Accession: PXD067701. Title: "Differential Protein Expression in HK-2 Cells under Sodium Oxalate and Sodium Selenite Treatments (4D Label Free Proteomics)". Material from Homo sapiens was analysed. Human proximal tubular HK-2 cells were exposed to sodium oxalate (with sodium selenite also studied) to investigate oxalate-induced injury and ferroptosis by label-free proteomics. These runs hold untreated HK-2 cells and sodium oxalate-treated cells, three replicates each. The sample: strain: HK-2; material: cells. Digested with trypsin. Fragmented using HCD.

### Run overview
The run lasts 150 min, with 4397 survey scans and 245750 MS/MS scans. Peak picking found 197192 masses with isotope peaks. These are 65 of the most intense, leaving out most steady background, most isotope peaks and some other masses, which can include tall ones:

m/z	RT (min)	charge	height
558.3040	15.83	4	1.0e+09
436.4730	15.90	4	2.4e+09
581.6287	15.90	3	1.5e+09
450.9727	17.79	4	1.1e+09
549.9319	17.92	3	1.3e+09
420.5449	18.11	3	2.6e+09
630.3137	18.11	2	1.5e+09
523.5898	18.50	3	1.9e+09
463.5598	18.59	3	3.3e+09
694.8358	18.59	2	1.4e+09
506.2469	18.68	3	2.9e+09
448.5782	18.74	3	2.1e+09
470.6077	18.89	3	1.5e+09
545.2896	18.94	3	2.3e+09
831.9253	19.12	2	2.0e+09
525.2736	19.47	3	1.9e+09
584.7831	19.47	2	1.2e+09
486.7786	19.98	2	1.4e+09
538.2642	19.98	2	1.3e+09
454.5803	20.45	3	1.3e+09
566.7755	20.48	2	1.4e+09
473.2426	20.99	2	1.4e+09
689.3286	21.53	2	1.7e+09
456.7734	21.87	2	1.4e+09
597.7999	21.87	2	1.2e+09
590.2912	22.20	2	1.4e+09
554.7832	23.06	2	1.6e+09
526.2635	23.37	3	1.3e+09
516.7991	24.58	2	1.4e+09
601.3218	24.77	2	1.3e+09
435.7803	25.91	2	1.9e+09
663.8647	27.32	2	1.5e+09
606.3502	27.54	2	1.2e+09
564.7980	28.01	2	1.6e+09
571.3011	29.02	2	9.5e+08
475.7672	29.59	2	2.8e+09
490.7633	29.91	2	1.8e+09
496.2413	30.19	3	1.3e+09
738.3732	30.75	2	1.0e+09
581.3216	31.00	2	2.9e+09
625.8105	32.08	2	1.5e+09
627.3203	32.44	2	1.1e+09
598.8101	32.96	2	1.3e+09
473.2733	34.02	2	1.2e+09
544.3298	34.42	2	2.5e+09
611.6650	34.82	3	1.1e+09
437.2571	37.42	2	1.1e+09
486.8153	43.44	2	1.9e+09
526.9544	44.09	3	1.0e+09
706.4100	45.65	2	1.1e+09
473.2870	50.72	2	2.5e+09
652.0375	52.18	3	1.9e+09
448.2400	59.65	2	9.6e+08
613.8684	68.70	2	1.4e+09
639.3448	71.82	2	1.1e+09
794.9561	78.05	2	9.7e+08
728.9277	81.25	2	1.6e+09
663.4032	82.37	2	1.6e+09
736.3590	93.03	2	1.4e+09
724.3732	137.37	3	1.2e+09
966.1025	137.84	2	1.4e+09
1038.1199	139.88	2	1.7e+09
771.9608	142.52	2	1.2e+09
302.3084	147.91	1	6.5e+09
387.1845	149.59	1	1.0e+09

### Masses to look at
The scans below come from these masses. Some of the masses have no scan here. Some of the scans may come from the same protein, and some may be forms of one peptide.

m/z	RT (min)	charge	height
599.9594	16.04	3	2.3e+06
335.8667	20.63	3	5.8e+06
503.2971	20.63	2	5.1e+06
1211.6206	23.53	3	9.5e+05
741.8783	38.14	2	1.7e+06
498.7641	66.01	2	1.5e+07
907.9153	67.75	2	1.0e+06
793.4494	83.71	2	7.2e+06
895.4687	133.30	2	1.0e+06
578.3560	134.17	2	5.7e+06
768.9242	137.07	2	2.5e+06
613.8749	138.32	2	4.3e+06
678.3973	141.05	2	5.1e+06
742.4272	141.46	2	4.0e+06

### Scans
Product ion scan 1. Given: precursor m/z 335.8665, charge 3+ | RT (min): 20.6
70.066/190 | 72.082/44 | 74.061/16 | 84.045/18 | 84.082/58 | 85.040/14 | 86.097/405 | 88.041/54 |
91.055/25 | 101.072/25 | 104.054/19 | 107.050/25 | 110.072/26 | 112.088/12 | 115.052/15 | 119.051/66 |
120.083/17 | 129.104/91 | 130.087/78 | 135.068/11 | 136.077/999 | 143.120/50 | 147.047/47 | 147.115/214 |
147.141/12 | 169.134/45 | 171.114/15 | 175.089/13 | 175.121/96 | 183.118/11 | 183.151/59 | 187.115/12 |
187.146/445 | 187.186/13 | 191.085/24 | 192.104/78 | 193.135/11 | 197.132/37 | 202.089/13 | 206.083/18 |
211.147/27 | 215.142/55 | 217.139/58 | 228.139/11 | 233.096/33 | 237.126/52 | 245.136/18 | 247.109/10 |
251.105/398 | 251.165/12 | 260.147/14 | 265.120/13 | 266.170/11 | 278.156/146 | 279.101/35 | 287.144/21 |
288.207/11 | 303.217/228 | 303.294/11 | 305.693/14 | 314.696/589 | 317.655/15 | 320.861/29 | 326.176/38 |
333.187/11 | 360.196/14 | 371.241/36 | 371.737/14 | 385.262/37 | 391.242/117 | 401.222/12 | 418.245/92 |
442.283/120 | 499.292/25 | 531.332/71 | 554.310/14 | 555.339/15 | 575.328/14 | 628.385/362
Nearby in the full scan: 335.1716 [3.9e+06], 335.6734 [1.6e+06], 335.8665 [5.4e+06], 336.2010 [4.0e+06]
Sequence: YTIPLDKR
Assignment confidence: 0.99
Competing matches: nothing close
Protein: SNW domain-containing protein 1 (SNW1, Q13573)
Ion assignments: 70.066 -> imm P, 74.061 -> imm T, 84.082 -> imm K-NH3, 86.097 -> imm L/I, 88.041 -> imm D, 112.088 -> imm R-NH3, 136.077 -> imm Y, 175.121 -> y(1), 183.151 -> IP-CO internal, 187.146 -> TI-CO internal, 197.132 -> TI-H2O internal, 211.147 -> IP internal, 215.142 -> TI internal, 237.126 -> a(2), 247.109 -> b(2)-H2O, 265.120 -> b(2), 266.170 -> y(4)++, 303.217 -> y(2), 305.693 -> y(5)-H2O++, 314.696 -> y(5)++, 326.176 -> PLD internal, 360.196 -> b(3)-H2O, 371.241 -> y(6)++, 401.222 -> y(3)-NH3, 418.245 -> y(3), 531.332 -> y(4), 628.385 -> y(5)

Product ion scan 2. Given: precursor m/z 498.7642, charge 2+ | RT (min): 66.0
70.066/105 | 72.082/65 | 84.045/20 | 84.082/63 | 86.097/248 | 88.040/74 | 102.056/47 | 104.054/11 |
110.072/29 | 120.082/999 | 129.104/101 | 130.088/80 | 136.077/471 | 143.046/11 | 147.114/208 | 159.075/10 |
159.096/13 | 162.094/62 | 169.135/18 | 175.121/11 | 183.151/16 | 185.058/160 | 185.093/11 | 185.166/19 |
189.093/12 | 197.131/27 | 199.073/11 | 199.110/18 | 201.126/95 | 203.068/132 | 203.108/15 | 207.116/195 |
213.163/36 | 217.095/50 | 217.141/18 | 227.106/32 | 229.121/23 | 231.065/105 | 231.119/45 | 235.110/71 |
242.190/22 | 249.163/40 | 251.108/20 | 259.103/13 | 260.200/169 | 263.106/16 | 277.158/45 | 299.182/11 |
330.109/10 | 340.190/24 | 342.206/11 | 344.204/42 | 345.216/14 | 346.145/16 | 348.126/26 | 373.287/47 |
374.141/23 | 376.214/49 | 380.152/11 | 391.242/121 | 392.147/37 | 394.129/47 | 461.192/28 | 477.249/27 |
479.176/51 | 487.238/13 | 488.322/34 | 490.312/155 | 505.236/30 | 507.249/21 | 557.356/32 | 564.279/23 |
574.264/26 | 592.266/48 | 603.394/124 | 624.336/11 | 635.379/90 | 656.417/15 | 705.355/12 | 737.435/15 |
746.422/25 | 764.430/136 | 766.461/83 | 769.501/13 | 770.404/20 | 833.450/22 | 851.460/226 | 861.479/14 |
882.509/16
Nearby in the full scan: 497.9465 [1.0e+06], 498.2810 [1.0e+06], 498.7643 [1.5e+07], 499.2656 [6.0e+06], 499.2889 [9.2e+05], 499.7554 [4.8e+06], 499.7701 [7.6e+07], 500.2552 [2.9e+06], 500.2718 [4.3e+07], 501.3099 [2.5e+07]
Sequence: DDYLVMLK
Assignment confidence: 0.99
Competing matches: nothing close
Protein: RNA transcription, translation and transport factor protein (RTRAF, Q9Y224)
Ion assignments: 72.082 -> imm V, 84.082 -> imm K-NH3, 86.097 -> imm L/I, 88.040 -> a(1), 104.054 -> imm M, 129.104 -> y(1)-H2O, 130.088 -> y(1)-NH3, 136.077 -> imm Y, 147.114 -> y(1), 203.068 -> a(2), 231.065 -> b(2), 242.190 -> y(2)-H2O, 260.200 -> y(2), 344.204 -> LVM internal, 391.242 -> y(3), 394.129 -> b(3), 490.312 -> y(4), 603.394 -> y(5), 766.461 -> y(6)

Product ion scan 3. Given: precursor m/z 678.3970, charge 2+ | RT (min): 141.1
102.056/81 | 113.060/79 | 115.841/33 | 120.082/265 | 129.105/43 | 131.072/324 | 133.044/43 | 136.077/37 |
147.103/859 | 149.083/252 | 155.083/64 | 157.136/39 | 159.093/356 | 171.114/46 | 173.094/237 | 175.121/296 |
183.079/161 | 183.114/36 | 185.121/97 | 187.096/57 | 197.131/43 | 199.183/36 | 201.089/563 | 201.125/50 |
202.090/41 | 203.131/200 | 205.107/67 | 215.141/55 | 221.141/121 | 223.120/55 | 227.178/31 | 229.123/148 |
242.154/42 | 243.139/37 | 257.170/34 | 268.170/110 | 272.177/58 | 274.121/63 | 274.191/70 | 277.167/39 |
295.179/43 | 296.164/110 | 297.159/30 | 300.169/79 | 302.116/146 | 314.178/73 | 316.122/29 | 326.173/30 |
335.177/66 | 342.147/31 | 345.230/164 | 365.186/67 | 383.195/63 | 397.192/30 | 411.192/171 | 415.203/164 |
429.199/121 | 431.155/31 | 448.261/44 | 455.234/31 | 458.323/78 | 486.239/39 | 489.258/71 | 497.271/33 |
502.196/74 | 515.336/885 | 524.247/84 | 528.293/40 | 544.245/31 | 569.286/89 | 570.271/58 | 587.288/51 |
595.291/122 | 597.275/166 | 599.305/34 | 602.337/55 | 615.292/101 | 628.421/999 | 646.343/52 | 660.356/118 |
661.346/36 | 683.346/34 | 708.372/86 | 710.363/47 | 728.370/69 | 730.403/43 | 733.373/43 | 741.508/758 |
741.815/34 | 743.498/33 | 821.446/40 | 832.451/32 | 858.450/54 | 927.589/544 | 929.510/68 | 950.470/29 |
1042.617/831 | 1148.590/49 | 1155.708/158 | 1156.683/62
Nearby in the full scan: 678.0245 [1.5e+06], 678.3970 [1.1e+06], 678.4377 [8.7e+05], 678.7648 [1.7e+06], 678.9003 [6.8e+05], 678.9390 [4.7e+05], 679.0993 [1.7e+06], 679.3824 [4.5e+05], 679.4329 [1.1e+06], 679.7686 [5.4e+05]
Sequence: EAIDWLLGLAVR
Assignment confidence: 0.99
Competing matches: nothing close
Protein: RNA transcription, translation and transport factor protein (RTRAF, Q9Y224)
Ion assignments: 102.056 -> a(1), 159.093 -> imm W, 171.114 -> LG internal, 173.094 -> a(2), 175.121 -> y(1), 183.079 -> b(2)-H2O, 199.183 -> LL-CO internal, 201.089 -> b(2), 201.125 -> ID-CO internal, 227.178 -> LL internal, 229.123 -> ID internal, 242.154 -> GLA internal, 274.121 -> DW-CO internal, 274.191 -> y(2), 296.164 -> b(3)-H2O, 302.116 -> DW internal, 314.178 -> b(3), 345.230 -> y(3), 411.192 -> b(4)-H2O, 415.203 -> IDW internal, 429.199 -> b(4), 486.239 -> AIDW internal, 515.336 -> y(5), 597.275 -> b(5)-H2O, 628.421 -> y(6), 710.363 -> b(6)-H2O, 728.370 -> b(6), 741.508 -> y(7), 927.589 -> y(8), 1042.617 -> y(9), 1155.708 -> y(10)

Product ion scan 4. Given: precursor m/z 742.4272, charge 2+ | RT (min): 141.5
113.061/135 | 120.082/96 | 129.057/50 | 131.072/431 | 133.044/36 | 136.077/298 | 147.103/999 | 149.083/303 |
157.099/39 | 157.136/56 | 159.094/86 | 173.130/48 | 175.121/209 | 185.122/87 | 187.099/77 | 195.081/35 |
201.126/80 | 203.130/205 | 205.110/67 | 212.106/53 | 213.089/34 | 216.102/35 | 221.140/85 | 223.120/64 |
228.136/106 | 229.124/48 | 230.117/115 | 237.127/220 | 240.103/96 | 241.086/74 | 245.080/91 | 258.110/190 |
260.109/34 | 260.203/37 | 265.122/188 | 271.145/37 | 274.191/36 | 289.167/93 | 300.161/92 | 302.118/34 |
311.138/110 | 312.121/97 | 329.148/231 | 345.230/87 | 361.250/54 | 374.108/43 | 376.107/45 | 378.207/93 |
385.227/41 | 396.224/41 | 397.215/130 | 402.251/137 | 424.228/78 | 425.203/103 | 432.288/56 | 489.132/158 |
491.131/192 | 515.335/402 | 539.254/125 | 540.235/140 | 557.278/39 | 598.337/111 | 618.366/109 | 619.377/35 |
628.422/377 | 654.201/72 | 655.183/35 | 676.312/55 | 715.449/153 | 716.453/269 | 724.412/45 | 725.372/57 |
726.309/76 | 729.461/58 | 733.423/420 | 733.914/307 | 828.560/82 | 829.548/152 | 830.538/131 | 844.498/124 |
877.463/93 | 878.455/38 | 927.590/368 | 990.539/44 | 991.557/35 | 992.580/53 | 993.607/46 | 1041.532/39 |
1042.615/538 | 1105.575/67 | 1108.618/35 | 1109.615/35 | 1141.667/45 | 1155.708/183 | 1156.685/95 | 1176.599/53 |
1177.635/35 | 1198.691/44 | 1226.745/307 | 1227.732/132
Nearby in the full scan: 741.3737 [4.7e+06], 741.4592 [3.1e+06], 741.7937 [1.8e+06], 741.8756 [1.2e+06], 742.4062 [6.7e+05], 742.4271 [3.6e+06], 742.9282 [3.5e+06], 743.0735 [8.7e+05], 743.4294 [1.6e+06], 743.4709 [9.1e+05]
Against scan 3, the neutral mass is about 128.06 Da heavier. The peaks in common include scan 3's y(1), y(2), y(3), y(5), y(6), y(8), y(9) and y(10). Moved by the same mass: that scan's b(2) to 329.148 (b(3) here).
Sequence: QEAIDWLLGLAVR
Assignment confidence: 0.98
Competing matches: nothing close
Protein: RNA transcription, translation and transport factor protein (RTRAF, Q9Y224)
Ion assignments: 159.094 -> imm W, 175.121 -> y(1), 230.117 -> a(2), 240.103 -> b(2)-H2O, 241.086 -> b(2)-NH3, 258.110 -> b(2), 274.191 -> y(2), 300.161 -> AID internal, 311.138 -> b(3)-H2O, 312.121 -> b(3)-NH3, 329.148 -> b(3), 345.230 -> y(3), 424.228 -> b(4)-H2O, 425.203 -> b(4)-NH3, 515.335 -> y(5), 539.254 -> b(5)-H2O, 540.235 -> b(5)-NH3, 628.422 -> y(6), 726.309 -> b(6)-NH3, 733.423 -> precursor-H2O++, 733.914 -> precursor-NH3++, 927.590 -> y(8), 1042.615 -> y(9), 1155.708 -> y(10), 1226.745 -> y(11)

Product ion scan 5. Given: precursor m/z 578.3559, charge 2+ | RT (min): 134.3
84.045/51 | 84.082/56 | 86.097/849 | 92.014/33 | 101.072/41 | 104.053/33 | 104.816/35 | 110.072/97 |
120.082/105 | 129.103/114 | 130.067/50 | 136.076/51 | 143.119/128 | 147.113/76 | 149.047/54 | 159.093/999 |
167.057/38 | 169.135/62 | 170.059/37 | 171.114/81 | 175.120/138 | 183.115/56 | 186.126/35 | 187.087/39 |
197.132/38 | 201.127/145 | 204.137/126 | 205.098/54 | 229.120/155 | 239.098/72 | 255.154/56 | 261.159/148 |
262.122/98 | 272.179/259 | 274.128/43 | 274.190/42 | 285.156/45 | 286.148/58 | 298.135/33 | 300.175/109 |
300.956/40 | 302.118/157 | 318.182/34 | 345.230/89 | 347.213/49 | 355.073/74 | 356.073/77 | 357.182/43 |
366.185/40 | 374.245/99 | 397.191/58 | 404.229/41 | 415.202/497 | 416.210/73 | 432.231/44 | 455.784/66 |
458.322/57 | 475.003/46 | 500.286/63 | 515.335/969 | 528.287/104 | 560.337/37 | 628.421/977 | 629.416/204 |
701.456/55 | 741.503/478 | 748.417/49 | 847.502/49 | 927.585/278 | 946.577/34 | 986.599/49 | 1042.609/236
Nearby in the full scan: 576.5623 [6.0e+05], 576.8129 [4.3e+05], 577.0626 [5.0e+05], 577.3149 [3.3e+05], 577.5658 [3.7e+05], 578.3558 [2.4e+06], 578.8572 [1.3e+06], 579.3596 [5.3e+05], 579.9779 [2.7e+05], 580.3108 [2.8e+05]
Compared with scan 3, this peptide measures about 200.08 Da lighter. Recurring here: that scan's y(1), y(2), y(3), y(5), y(6), y(7), y(8) and y(9). Shifted by that mass: that scan's b(4) to 229.120 (b(2) here), b(6) to 528.287 (b(4) here).
Sequence: IDWLLGLAVR
Assignment confidence: 0.99
Competing matches: nothing close
Protein: RNA transcription, translation and transport factor protein (RTRAF, Q9Y224)
Ion assignments: 86.097 -> imm L/I, 143.119 -> LG-CO internal, 159.093 -> imm W, 171.114 -> LG internal, 175.120 -> y(1), 201.127 -> a(2), 229.120 -> b(2), 272.179 -> WL-CO internal, 274.190 -> y(2), 300.175 -> WL internal, 302.118 -> DW internal, 345.230 -> y(3), 397.191 -> b(3)-H2O, 415.202 -> b(3), 455.784 -> y(8)-NH3++, 515.335 -> y(5), 528.287 -> b(4), 628.421 -> y(6), 741.503 -> y(7), 927.585 -> y(8), 1042.609 -> y(9)

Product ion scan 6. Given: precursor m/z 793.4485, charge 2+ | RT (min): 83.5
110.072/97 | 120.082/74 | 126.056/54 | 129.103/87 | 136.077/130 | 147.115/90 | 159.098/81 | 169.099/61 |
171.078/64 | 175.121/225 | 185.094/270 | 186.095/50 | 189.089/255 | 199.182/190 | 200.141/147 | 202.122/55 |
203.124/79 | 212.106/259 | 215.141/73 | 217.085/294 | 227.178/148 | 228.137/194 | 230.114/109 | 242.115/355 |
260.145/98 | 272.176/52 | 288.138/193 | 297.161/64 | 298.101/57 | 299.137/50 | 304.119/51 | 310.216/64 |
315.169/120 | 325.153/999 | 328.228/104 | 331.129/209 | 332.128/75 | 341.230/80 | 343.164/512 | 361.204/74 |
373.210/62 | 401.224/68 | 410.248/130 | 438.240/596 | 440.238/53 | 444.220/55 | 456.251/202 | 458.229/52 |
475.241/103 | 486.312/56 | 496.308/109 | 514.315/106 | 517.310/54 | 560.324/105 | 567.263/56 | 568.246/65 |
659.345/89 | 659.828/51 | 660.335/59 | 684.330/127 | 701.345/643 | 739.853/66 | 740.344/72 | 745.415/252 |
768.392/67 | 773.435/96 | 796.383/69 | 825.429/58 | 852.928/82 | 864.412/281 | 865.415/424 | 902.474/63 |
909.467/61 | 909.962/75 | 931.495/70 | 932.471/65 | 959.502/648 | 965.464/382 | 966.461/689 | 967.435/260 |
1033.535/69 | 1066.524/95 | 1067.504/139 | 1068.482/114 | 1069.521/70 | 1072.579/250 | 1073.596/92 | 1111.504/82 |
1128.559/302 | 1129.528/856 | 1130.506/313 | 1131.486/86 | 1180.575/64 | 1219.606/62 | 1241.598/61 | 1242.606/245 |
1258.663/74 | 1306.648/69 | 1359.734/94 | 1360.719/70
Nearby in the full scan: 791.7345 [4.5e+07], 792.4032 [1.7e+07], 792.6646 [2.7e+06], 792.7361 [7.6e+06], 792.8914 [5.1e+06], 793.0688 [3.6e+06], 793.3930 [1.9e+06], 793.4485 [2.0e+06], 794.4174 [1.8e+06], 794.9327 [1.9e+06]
Sequence: LITWIGENVSGLQR
Assignment confidence: 0.90
Competing matches: nothing close
Protein: Coactosin-like protein (COTL1, Q14019)
Ion assignments: 175.121 -> y(1), 199.182 -> a(2), 227.178 -> b(2), 310.216 -> b(3)-H2O, 328.228 -> b(3), 456.251 -> y(4)-NH3, 486.312 -> a(4), 496.308 -> b(4)-H2O, 514.315 -> b(4), 560.324 -> y(5), 773.435 -> y(7), 902.474 -> y(8), 959.502 -> y(9), 1072.579 -> y(10), 1258.663 -> y(11), 1359.734 -> y(12)

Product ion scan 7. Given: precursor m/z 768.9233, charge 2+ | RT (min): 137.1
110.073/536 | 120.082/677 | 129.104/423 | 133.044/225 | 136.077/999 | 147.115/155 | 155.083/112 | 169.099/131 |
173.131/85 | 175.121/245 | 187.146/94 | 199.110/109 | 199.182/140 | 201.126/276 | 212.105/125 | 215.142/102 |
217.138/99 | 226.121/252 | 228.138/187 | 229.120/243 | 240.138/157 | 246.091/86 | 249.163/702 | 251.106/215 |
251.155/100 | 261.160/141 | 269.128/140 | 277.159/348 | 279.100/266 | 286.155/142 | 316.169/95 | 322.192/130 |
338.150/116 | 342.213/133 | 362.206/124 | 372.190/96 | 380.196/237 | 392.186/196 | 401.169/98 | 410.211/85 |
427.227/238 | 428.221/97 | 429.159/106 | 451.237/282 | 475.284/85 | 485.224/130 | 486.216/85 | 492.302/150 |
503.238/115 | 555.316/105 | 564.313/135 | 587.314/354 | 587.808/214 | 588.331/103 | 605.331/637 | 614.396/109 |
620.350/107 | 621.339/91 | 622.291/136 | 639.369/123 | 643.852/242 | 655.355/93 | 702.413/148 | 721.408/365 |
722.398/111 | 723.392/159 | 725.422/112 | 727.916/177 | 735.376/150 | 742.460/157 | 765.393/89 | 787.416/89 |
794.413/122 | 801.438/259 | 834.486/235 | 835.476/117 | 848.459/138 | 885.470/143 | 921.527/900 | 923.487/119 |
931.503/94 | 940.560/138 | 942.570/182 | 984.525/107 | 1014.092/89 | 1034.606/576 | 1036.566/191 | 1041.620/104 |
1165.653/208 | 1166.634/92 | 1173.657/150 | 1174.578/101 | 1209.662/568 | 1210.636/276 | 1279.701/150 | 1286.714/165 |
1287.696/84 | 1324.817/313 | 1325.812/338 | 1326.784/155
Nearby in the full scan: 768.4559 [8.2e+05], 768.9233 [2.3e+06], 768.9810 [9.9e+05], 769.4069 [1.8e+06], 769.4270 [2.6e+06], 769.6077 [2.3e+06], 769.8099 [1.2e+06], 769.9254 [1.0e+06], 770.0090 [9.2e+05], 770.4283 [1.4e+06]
Sequence: GSINMLSLTQGLFR
Assignment confidence: 0.99
Competing matches: nothing close
Protein: Small ribosomal subunit protein uS5m (MRPS5, P82675)
Ion assignments: 120.082 -> imm F, 175.121 -> y(1), 240.138 -> b(3)-H2O, 322.192 -> y(2), 372.190 -> b(4), 485.224 -> b(5)-H2O, 486.216 -> b(5)-NH3, 492.302 -> y(4), 503.238 -> b(5), 620.350 -> y(5), 721.408 -> y(6), 834.486 -> y(7), 921.527 -> y(8), 1034.606 -> y(9), 1165.653 -> y(10), 1279.701 -> y(11)

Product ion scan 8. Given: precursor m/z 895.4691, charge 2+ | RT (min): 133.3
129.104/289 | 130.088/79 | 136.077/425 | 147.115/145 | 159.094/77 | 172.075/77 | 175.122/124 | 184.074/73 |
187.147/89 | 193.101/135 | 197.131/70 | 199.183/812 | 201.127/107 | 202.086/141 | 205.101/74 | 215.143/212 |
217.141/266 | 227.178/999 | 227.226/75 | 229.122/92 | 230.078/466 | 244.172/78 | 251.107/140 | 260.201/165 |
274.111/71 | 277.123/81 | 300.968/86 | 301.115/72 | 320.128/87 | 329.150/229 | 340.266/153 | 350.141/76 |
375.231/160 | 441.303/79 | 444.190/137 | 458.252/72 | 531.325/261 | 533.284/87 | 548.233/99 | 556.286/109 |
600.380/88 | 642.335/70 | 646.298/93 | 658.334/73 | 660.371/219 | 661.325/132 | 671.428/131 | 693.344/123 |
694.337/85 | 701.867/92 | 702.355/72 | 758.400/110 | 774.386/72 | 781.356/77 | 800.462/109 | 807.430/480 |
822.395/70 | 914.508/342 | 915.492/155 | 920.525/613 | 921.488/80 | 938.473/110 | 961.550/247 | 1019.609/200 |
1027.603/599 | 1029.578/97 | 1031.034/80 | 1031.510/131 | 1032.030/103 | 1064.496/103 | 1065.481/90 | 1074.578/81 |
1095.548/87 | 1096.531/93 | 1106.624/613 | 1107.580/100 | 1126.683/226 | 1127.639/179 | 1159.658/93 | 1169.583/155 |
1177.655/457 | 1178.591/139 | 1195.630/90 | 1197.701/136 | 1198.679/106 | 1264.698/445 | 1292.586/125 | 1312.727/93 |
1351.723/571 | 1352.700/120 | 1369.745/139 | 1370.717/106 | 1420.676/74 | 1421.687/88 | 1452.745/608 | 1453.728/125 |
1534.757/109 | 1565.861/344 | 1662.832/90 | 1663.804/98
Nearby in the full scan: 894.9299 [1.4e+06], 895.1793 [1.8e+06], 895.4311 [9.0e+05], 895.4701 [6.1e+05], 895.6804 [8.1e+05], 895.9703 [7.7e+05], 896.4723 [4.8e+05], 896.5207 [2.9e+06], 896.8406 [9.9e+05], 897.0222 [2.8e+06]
Sequence: GFDTGDAVLNEAAQILR
Assignment confidence: 0.90
Competing matches: nothing close
Protein: RNA transcription, translation and transport factor protein (RTRAF, Q9Y224)
Ion assignments: 175.122 -> y(1), 205.101 -> b(2), 320.128 -> b(3), 600.380 -> y(5), 671.428 -> y(6), 800.462 -> y(7), 914.508 -> y(8), 1027.603 -> y(9), 1126.683 -> y(10), 1197.701 -> y(11), 1312.727 -> y(12), 1351.723 -> y(13)-H2O, 1352.700 -> y(13)-NH3, 1369.745 -> y(13)

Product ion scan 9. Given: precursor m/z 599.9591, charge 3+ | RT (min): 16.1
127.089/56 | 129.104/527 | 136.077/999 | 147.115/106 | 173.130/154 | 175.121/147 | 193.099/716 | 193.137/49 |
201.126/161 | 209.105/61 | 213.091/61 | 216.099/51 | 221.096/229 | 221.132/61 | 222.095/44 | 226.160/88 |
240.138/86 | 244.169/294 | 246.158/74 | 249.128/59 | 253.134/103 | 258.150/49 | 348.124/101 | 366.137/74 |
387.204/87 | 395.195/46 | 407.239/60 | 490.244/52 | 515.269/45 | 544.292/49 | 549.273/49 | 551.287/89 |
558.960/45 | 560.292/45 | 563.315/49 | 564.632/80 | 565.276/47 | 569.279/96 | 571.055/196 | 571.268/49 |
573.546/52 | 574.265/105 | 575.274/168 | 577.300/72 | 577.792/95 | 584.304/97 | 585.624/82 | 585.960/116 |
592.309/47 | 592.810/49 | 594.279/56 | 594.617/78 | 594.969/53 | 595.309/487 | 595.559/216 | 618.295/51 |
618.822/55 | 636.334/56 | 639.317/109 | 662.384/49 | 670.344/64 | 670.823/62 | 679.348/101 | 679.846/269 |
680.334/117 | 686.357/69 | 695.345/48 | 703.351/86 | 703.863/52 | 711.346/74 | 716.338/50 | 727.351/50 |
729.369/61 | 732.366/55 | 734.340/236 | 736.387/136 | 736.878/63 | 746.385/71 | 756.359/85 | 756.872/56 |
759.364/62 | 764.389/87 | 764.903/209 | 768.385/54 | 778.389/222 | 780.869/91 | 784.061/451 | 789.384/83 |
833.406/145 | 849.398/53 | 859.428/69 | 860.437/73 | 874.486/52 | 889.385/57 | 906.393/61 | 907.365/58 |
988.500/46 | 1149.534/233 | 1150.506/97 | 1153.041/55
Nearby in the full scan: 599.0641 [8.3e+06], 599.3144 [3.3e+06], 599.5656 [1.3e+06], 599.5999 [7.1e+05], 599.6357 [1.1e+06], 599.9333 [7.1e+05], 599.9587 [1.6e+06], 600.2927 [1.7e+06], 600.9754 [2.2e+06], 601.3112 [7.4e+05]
Sequence: GYEK[Carbamyl]KPYC[Carbamidomethyl]NAHYPK
Assignment confidence: 0.75
Competing matches: GYEKK[Carbamyl]PYC[Carbamidomethyl]NAHYPK (prob. 0.10)
Protein: LIM and SH3 domain protein 1 (LASP1, Q14847) (or a close relative)
Ion assignments for the leading candidate: 129.104 -> y(1)-H2O, 136.077 -> imm Y, 147.115 -> y(1), 193.099 -> a(2), 221.096 -> b(2), 244.169 -> y(2), 407.239 -> y(3), 544.292 -> y(4), 575.274 -> y(9)++, 594.279 -> precursor-NH3+++, 594.617 -> precursor-NH3+++ isotope, 639.317 -> y(10)++, 716.338 -> y(11)-NH3++, 729.369 -> y(6), 746.385 -> b(6), 780.869 -> y(12)-NH3++, 789.384 -> y(12)++, 889.385 -> y(7), 1149.534 -> y(9)

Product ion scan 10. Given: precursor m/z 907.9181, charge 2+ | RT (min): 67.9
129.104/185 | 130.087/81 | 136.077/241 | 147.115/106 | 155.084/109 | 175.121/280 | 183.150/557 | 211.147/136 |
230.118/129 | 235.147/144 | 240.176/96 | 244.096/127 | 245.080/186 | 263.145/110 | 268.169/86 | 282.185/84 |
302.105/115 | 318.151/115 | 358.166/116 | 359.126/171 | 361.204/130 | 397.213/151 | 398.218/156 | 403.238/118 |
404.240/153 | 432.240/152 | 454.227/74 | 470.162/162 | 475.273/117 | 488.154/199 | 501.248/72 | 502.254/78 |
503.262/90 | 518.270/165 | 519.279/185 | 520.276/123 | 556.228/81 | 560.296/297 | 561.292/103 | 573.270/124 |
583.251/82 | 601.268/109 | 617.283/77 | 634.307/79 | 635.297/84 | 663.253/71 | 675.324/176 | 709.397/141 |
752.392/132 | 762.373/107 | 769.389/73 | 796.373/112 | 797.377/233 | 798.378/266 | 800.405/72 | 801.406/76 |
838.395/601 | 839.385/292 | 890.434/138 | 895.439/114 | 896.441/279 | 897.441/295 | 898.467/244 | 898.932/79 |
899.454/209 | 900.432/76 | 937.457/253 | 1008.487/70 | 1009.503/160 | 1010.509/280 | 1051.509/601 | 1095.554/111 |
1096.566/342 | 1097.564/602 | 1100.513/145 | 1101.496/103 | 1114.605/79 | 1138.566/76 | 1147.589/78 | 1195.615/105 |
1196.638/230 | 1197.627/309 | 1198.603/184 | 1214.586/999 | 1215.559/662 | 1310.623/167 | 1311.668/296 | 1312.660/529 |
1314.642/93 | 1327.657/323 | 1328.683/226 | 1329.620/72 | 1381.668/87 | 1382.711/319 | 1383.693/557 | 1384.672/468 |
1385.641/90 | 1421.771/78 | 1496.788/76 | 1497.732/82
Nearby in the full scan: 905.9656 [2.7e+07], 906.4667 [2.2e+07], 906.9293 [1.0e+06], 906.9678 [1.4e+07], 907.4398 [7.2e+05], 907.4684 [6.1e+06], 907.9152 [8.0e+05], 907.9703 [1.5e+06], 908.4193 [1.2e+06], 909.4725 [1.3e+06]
Sequence: GGEDEIYNVYDQAWR
Assignment confidence: 0.99
Competing matches: nothing close
Protein: SNW domain-containing protein 1 (SNW1, Q13573)
Ion assignments: 136.077 -> imm Y, 175.121 -> y(1), 244.096 -> b(3), 359.126 -> b(4), 361.204 -> y(2), 432.240 -> y(3), 470.162 -> b(5)-H2O, 488.154 -> b(5), 560.296 -> y(4), 583.251 -> b(6)-H2O, 675.324 -> y(5), 838.395 -> y(6), 937.457 -> y(7), 1051.509 -> y(8), 1214.586 -> y(9), 1310.623 -> y(10)-NH3, 1327.657 -> y(10)

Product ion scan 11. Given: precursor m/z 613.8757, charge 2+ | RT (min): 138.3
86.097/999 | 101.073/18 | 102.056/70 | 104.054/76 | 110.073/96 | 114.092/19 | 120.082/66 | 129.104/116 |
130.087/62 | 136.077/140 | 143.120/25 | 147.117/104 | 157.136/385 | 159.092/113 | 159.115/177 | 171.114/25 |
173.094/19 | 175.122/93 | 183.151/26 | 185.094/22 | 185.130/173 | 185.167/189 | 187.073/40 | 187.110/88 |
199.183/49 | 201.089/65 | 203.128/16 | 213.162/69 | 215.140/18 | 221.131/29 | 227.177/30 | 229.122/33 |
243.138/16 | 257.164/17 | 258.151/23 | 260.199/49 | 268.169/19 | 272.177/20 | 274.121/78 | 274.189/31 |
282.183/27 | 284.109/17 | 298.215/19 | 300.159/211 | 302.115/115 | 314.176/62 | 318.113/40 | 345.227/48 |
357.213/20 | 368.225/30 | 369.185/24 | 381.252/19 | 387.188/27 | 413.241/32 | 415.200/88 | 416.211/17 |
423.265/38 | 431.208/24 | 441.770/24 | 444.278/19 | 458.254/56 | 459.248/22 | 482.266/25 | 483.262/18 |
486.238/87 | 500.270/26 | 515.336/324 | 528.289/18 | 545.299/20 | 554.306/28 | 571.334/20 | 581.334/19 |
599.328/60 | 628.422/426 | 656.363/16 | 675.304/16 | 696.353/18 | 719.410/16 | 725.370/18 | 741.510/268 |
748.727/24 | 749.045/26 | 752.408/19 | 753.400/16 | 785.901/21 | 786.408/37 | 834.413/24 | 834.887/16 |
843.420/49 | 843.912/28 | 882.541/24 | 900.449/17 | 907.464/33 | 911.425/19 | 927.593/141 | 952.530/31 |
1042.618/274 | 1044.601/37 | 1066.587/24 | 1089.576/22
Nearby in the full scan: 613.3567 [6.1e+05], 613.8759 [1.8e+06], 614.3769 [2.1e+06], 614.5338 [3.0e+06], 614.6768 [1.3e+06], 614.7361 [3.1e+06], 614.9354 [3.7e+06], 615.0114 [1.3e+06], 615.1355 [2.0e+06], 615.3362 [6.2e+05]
Against scan 5, the neutral mass is about 71.04 Da heavier. The peaks in common include that scan's y(1), y(2), y(3), y(5), y(6), y(7), y(8) and y(9). Shifted by that mass: scan 5's b(2) to 300.159 (b(3) here), b(3) to 486.238 (b(4) here), b(4) to 599.328 (b(5) here).
Sequence: AIDWLLGLAVR
Assignment confidence: 0.99
Competing matches: nothing close
Protein: RNA transcription, translation and transport factor protein (RTRAF, Q9Y224)
Ion assignments: 86.097 -> imm L/I, 143.120 -> LG-CO internal, 157.136 -> a(2), 159.092 -> imm W, 171.114 -> LG internal, 175.122 -> y(1), 185.130 -> b(2), 199.183 -> LL-CO internal, 227.177 -> LL internal, 229.122 -> ID internal, 257.164 -> y(2)-NH3, 274.121 -> DW-CO internal, 274.189 -> y(2), 300.159 -> b(3), 302.115 -> DW internal, 345.227 -> y(3), 415.200 -> IDW internal, 486.238 -> b(4), 515.336 -> y(5), 528.289 -> IDWL internal, 571.334 -> a(5), 599.328 -> b(5), 628.422 -> y(6), 741.510 -> y(7), 927.593 -> y(8), 1042.618 -> y(9)

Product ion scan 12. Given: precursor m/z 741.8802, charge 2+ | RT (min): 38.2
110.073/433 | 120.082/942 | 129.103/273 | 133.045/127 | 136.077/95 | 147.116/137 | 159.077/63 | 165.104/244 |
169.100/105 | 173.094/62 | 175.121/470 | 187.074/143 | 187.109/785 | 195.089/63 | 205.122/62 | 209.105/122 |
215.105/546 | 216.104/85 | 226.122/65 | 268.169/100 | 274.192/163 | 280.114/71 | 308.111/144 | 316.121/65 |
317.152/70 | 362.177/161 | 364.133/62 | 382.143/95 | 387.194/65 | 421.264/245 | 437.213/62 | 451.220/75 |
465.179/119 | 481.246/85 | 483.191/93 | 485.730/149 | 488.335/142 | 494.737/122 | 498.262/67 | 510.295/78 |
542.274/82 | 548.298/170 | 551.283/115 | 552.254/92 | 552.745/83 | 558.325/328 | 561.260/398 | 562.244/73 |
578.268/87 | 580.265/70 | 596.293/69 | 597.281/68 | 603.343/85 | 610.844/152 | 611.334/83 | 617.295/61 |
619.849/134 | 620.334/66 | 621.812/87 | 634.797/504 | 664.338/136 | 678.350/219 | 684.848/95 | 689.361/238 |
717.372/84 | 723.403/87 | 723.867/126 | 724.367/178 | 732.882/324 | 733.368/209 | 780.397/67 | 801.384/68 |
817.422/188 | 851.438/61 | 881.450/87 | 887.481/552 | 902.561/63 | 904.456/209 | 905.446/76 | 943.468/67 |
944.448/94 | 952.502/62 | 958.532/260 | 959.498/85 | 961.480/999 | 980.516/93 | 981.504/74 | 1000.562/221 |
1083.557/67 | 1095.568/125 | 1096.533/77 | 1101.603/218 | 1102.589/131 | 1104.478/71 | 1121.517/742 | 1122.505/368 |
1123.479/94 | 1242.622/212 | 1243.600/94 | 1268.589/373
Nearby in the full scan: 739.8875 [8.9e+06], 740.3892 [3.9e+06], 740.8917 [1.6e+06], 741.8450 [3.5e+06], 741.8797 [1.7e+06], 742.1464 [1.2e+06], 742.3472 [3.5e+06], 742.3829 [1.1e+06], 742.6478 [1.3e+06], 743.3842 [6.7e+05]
Sequence: EDHTIFHDISLR
Assignment confidence: 0.70
Competing matches: nothing close
Protein: Small ribosomal subunit protein uS5m (MRPS5, P82675), if the peptide is right
Ion assignments: 110.073 -> imm H, 120.082 -> imm F, 175.121 -> y(1), 364.133 -> b(3)-H2O, 382.143 -> b(3), 465.179 -> b(4)-H2O, 483.191 -> b(4), 578.268 -> b(5)-H2O, 603.343 -> y(5), 610.844 -> y(10)-H2O++, 611.334 -> y(10)-NH3++, 619.849 -> y(10)++, 732.882 -> precursor-H2O++, 733.368 -> precursor-NH3++, 887.481 -> y(7), 1000.562 -> y(8), 1101.603 -> y(9)

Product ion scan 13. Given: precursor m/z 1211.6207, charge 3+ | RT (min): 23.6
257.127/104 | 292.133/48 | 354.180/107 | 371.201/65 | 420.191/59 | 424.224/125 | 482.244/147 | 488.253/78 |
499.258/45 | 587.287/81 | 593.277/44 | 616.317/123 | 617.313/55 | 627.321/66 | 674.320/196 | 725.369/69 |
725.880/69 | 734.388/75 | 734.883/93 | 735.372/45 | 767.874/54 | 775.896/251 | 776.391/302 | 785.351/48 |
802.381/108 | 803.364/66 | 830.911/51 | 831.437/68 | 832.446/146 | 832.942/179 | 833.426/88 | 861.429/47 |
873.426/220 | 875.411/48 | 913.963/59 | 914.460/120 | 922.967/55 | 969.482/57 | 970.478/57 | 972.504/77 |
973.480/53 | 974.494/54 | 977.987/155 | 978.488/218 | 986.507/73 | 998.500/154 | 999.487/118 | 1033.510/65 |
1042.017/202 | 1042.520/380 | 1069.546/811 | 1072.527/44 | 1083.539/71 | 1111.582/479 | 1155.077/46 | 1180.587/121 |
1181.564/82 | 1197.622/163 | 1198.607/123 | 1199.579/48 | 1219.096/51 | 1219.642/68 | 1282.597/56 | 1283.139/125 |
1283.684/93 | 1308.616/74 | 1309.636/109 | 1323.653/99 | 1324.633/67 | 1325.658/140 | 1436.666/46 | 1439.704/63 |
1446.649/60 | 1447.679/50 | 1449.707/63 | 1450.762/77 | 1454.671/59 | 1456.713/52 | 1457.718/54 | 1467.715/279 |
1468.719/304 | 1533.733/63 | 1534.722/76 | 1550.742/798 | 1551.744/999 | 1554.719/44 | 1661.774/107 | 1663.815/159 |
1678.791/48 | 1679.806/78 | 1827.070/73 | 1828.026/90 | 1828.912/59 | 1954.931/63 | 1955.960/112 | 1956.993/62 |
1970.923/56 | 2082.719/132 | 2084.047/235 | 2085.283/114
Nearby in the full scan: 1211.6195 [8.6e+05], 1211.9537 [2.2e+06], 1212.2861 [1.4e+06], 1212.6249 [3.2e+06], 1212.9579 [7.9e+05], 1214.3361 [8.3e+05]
Sequence: LEQQQPHHIPTSAPVYQQPQQQPVAQSYGGYK
Assignment confidence: 0.99
Competing matches: nothing close
Protein: LIM and SH3 domain protein 1 (LASP1, Q14847)
Ion assignments: 257.127 -> QQ internal, 292.133 -> YQ internal, 354.180 -> QQP internal, 371.201 -> b(3), 420.191 -> YQQ internal, 424.224 -> y(4), 482.244 -> QQQP internal, 488.253 -> PVYQ internal, 499.258 -> b(4), 587.287 -> y(5), 616.317 -> PVYQQ internal, 627.321 -> b(5), 674.320 -> y(6), 725.369 -> b(13)-H2O++, 734.388 -> b(13)++, 775.896 -> y(14)++, 776.391 -> y(14)++ isotope, 785.351 -> y(7)-NH3, 802.381 -> y(7), 830.911 -> y(15)-H2O++, 832.446 -> b(15)++, 832.942 -> b(15)++ isotope, 861.429 -> b(7), 873.426 -> y(8), 913.963 -> b(16)++, 914.460 -> b(16)++ isotope, 969.482 -> b(17)-NH3++, 972.504 -> y(9), 977.987 -> b(17)++, 978.488 -> b(17)++ isotope, 998.500 -> b(8), 1033.510 -> b(18)-NH3++, 1042.017 -> b(18)++, 1042.520 -> b(18)++ isotope, 1069.546 -> y(10), 1083.539 -> y(19)++, 1111.582 -> b(9), 1180.587 -> y(11)-NH3, 1197.622 -> y(11), 1308.616 -> y(12)-NH3, 1309.636 -> y(24)-NH3++, 1325.658 -> y(12), 1436.666 -> y(13)-NH3, 1449.707 -> b(13)-H2O, 1467.715 -> b(13), 1468.719 -> b(13) isotope, 1533.733 -> y(14)-NH3, 1550.742 -> y(14), 1551.744 -> y(14) isotope, 1661.774 -> y(15)-NH3, 1678.791 -> y(15), 1679.806 -> y(15) isotope

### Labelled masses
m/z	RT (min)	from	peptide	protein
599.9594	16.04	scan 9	GYEK[Carbamyl]KPYC[Carbamidomethyl]NAHYPK (site uncertain)	LASP1 (or a close relative)
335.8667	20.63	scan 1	YTIPLDKR	SNW1
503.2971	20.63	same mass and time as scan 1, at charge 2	YTIPLDKR	SNW1
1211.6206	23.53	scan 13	LEQQQPHHIPTSAPVYQQPQQQPVAQSYGGYK	LASP1
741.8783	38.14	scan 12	EDHTIFHDISLR (uncertain)	MRPS5, if the peptide is right
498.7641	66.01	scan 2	DDYLVMLK	RTRAF
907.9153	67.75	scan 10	GGEDEIYNVYDQAWR	SNW1
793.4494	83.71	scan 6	LITWIGENVSGLQR	COTL1
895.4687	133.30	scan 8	GFDTGDAVLNEAAQILR	RTRAF
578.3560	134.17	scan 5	IDWLLGLAVR	RTRAF
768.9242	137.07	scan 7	GSINMLSLTQGLFR	MRPS5
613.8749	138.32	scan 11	AIDWLLGLAVR	RTRAF
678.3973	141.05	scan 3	EAIDWLLGLAVR	RTRAF
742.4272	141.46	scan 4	QEAIDWLLGLAVR	RTRAF

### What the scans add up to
- Scans 1 and 10: 2 peptides of SNW domain-containing protein 1 (SNW1, Q13573). These scans cover residues 260-267 and 424-438 of its 536 residues.
- Scans 2, 3, 4, 5, 8 and 11: 6 peptides of RNA transcription, translation and transport factor protein (RTRAF, Q9Y224). These scans cover residues 77-89, 147-154 and 189-205 of its 244 residues.
- Scans 9 and 13: 2 peptides of LIM and SH3 domain protein 1 (LASP1, Q14847). These scans cover residues 46-59 and 156-187 of its 261 residues. 1 of the peptides could also come from a close relative.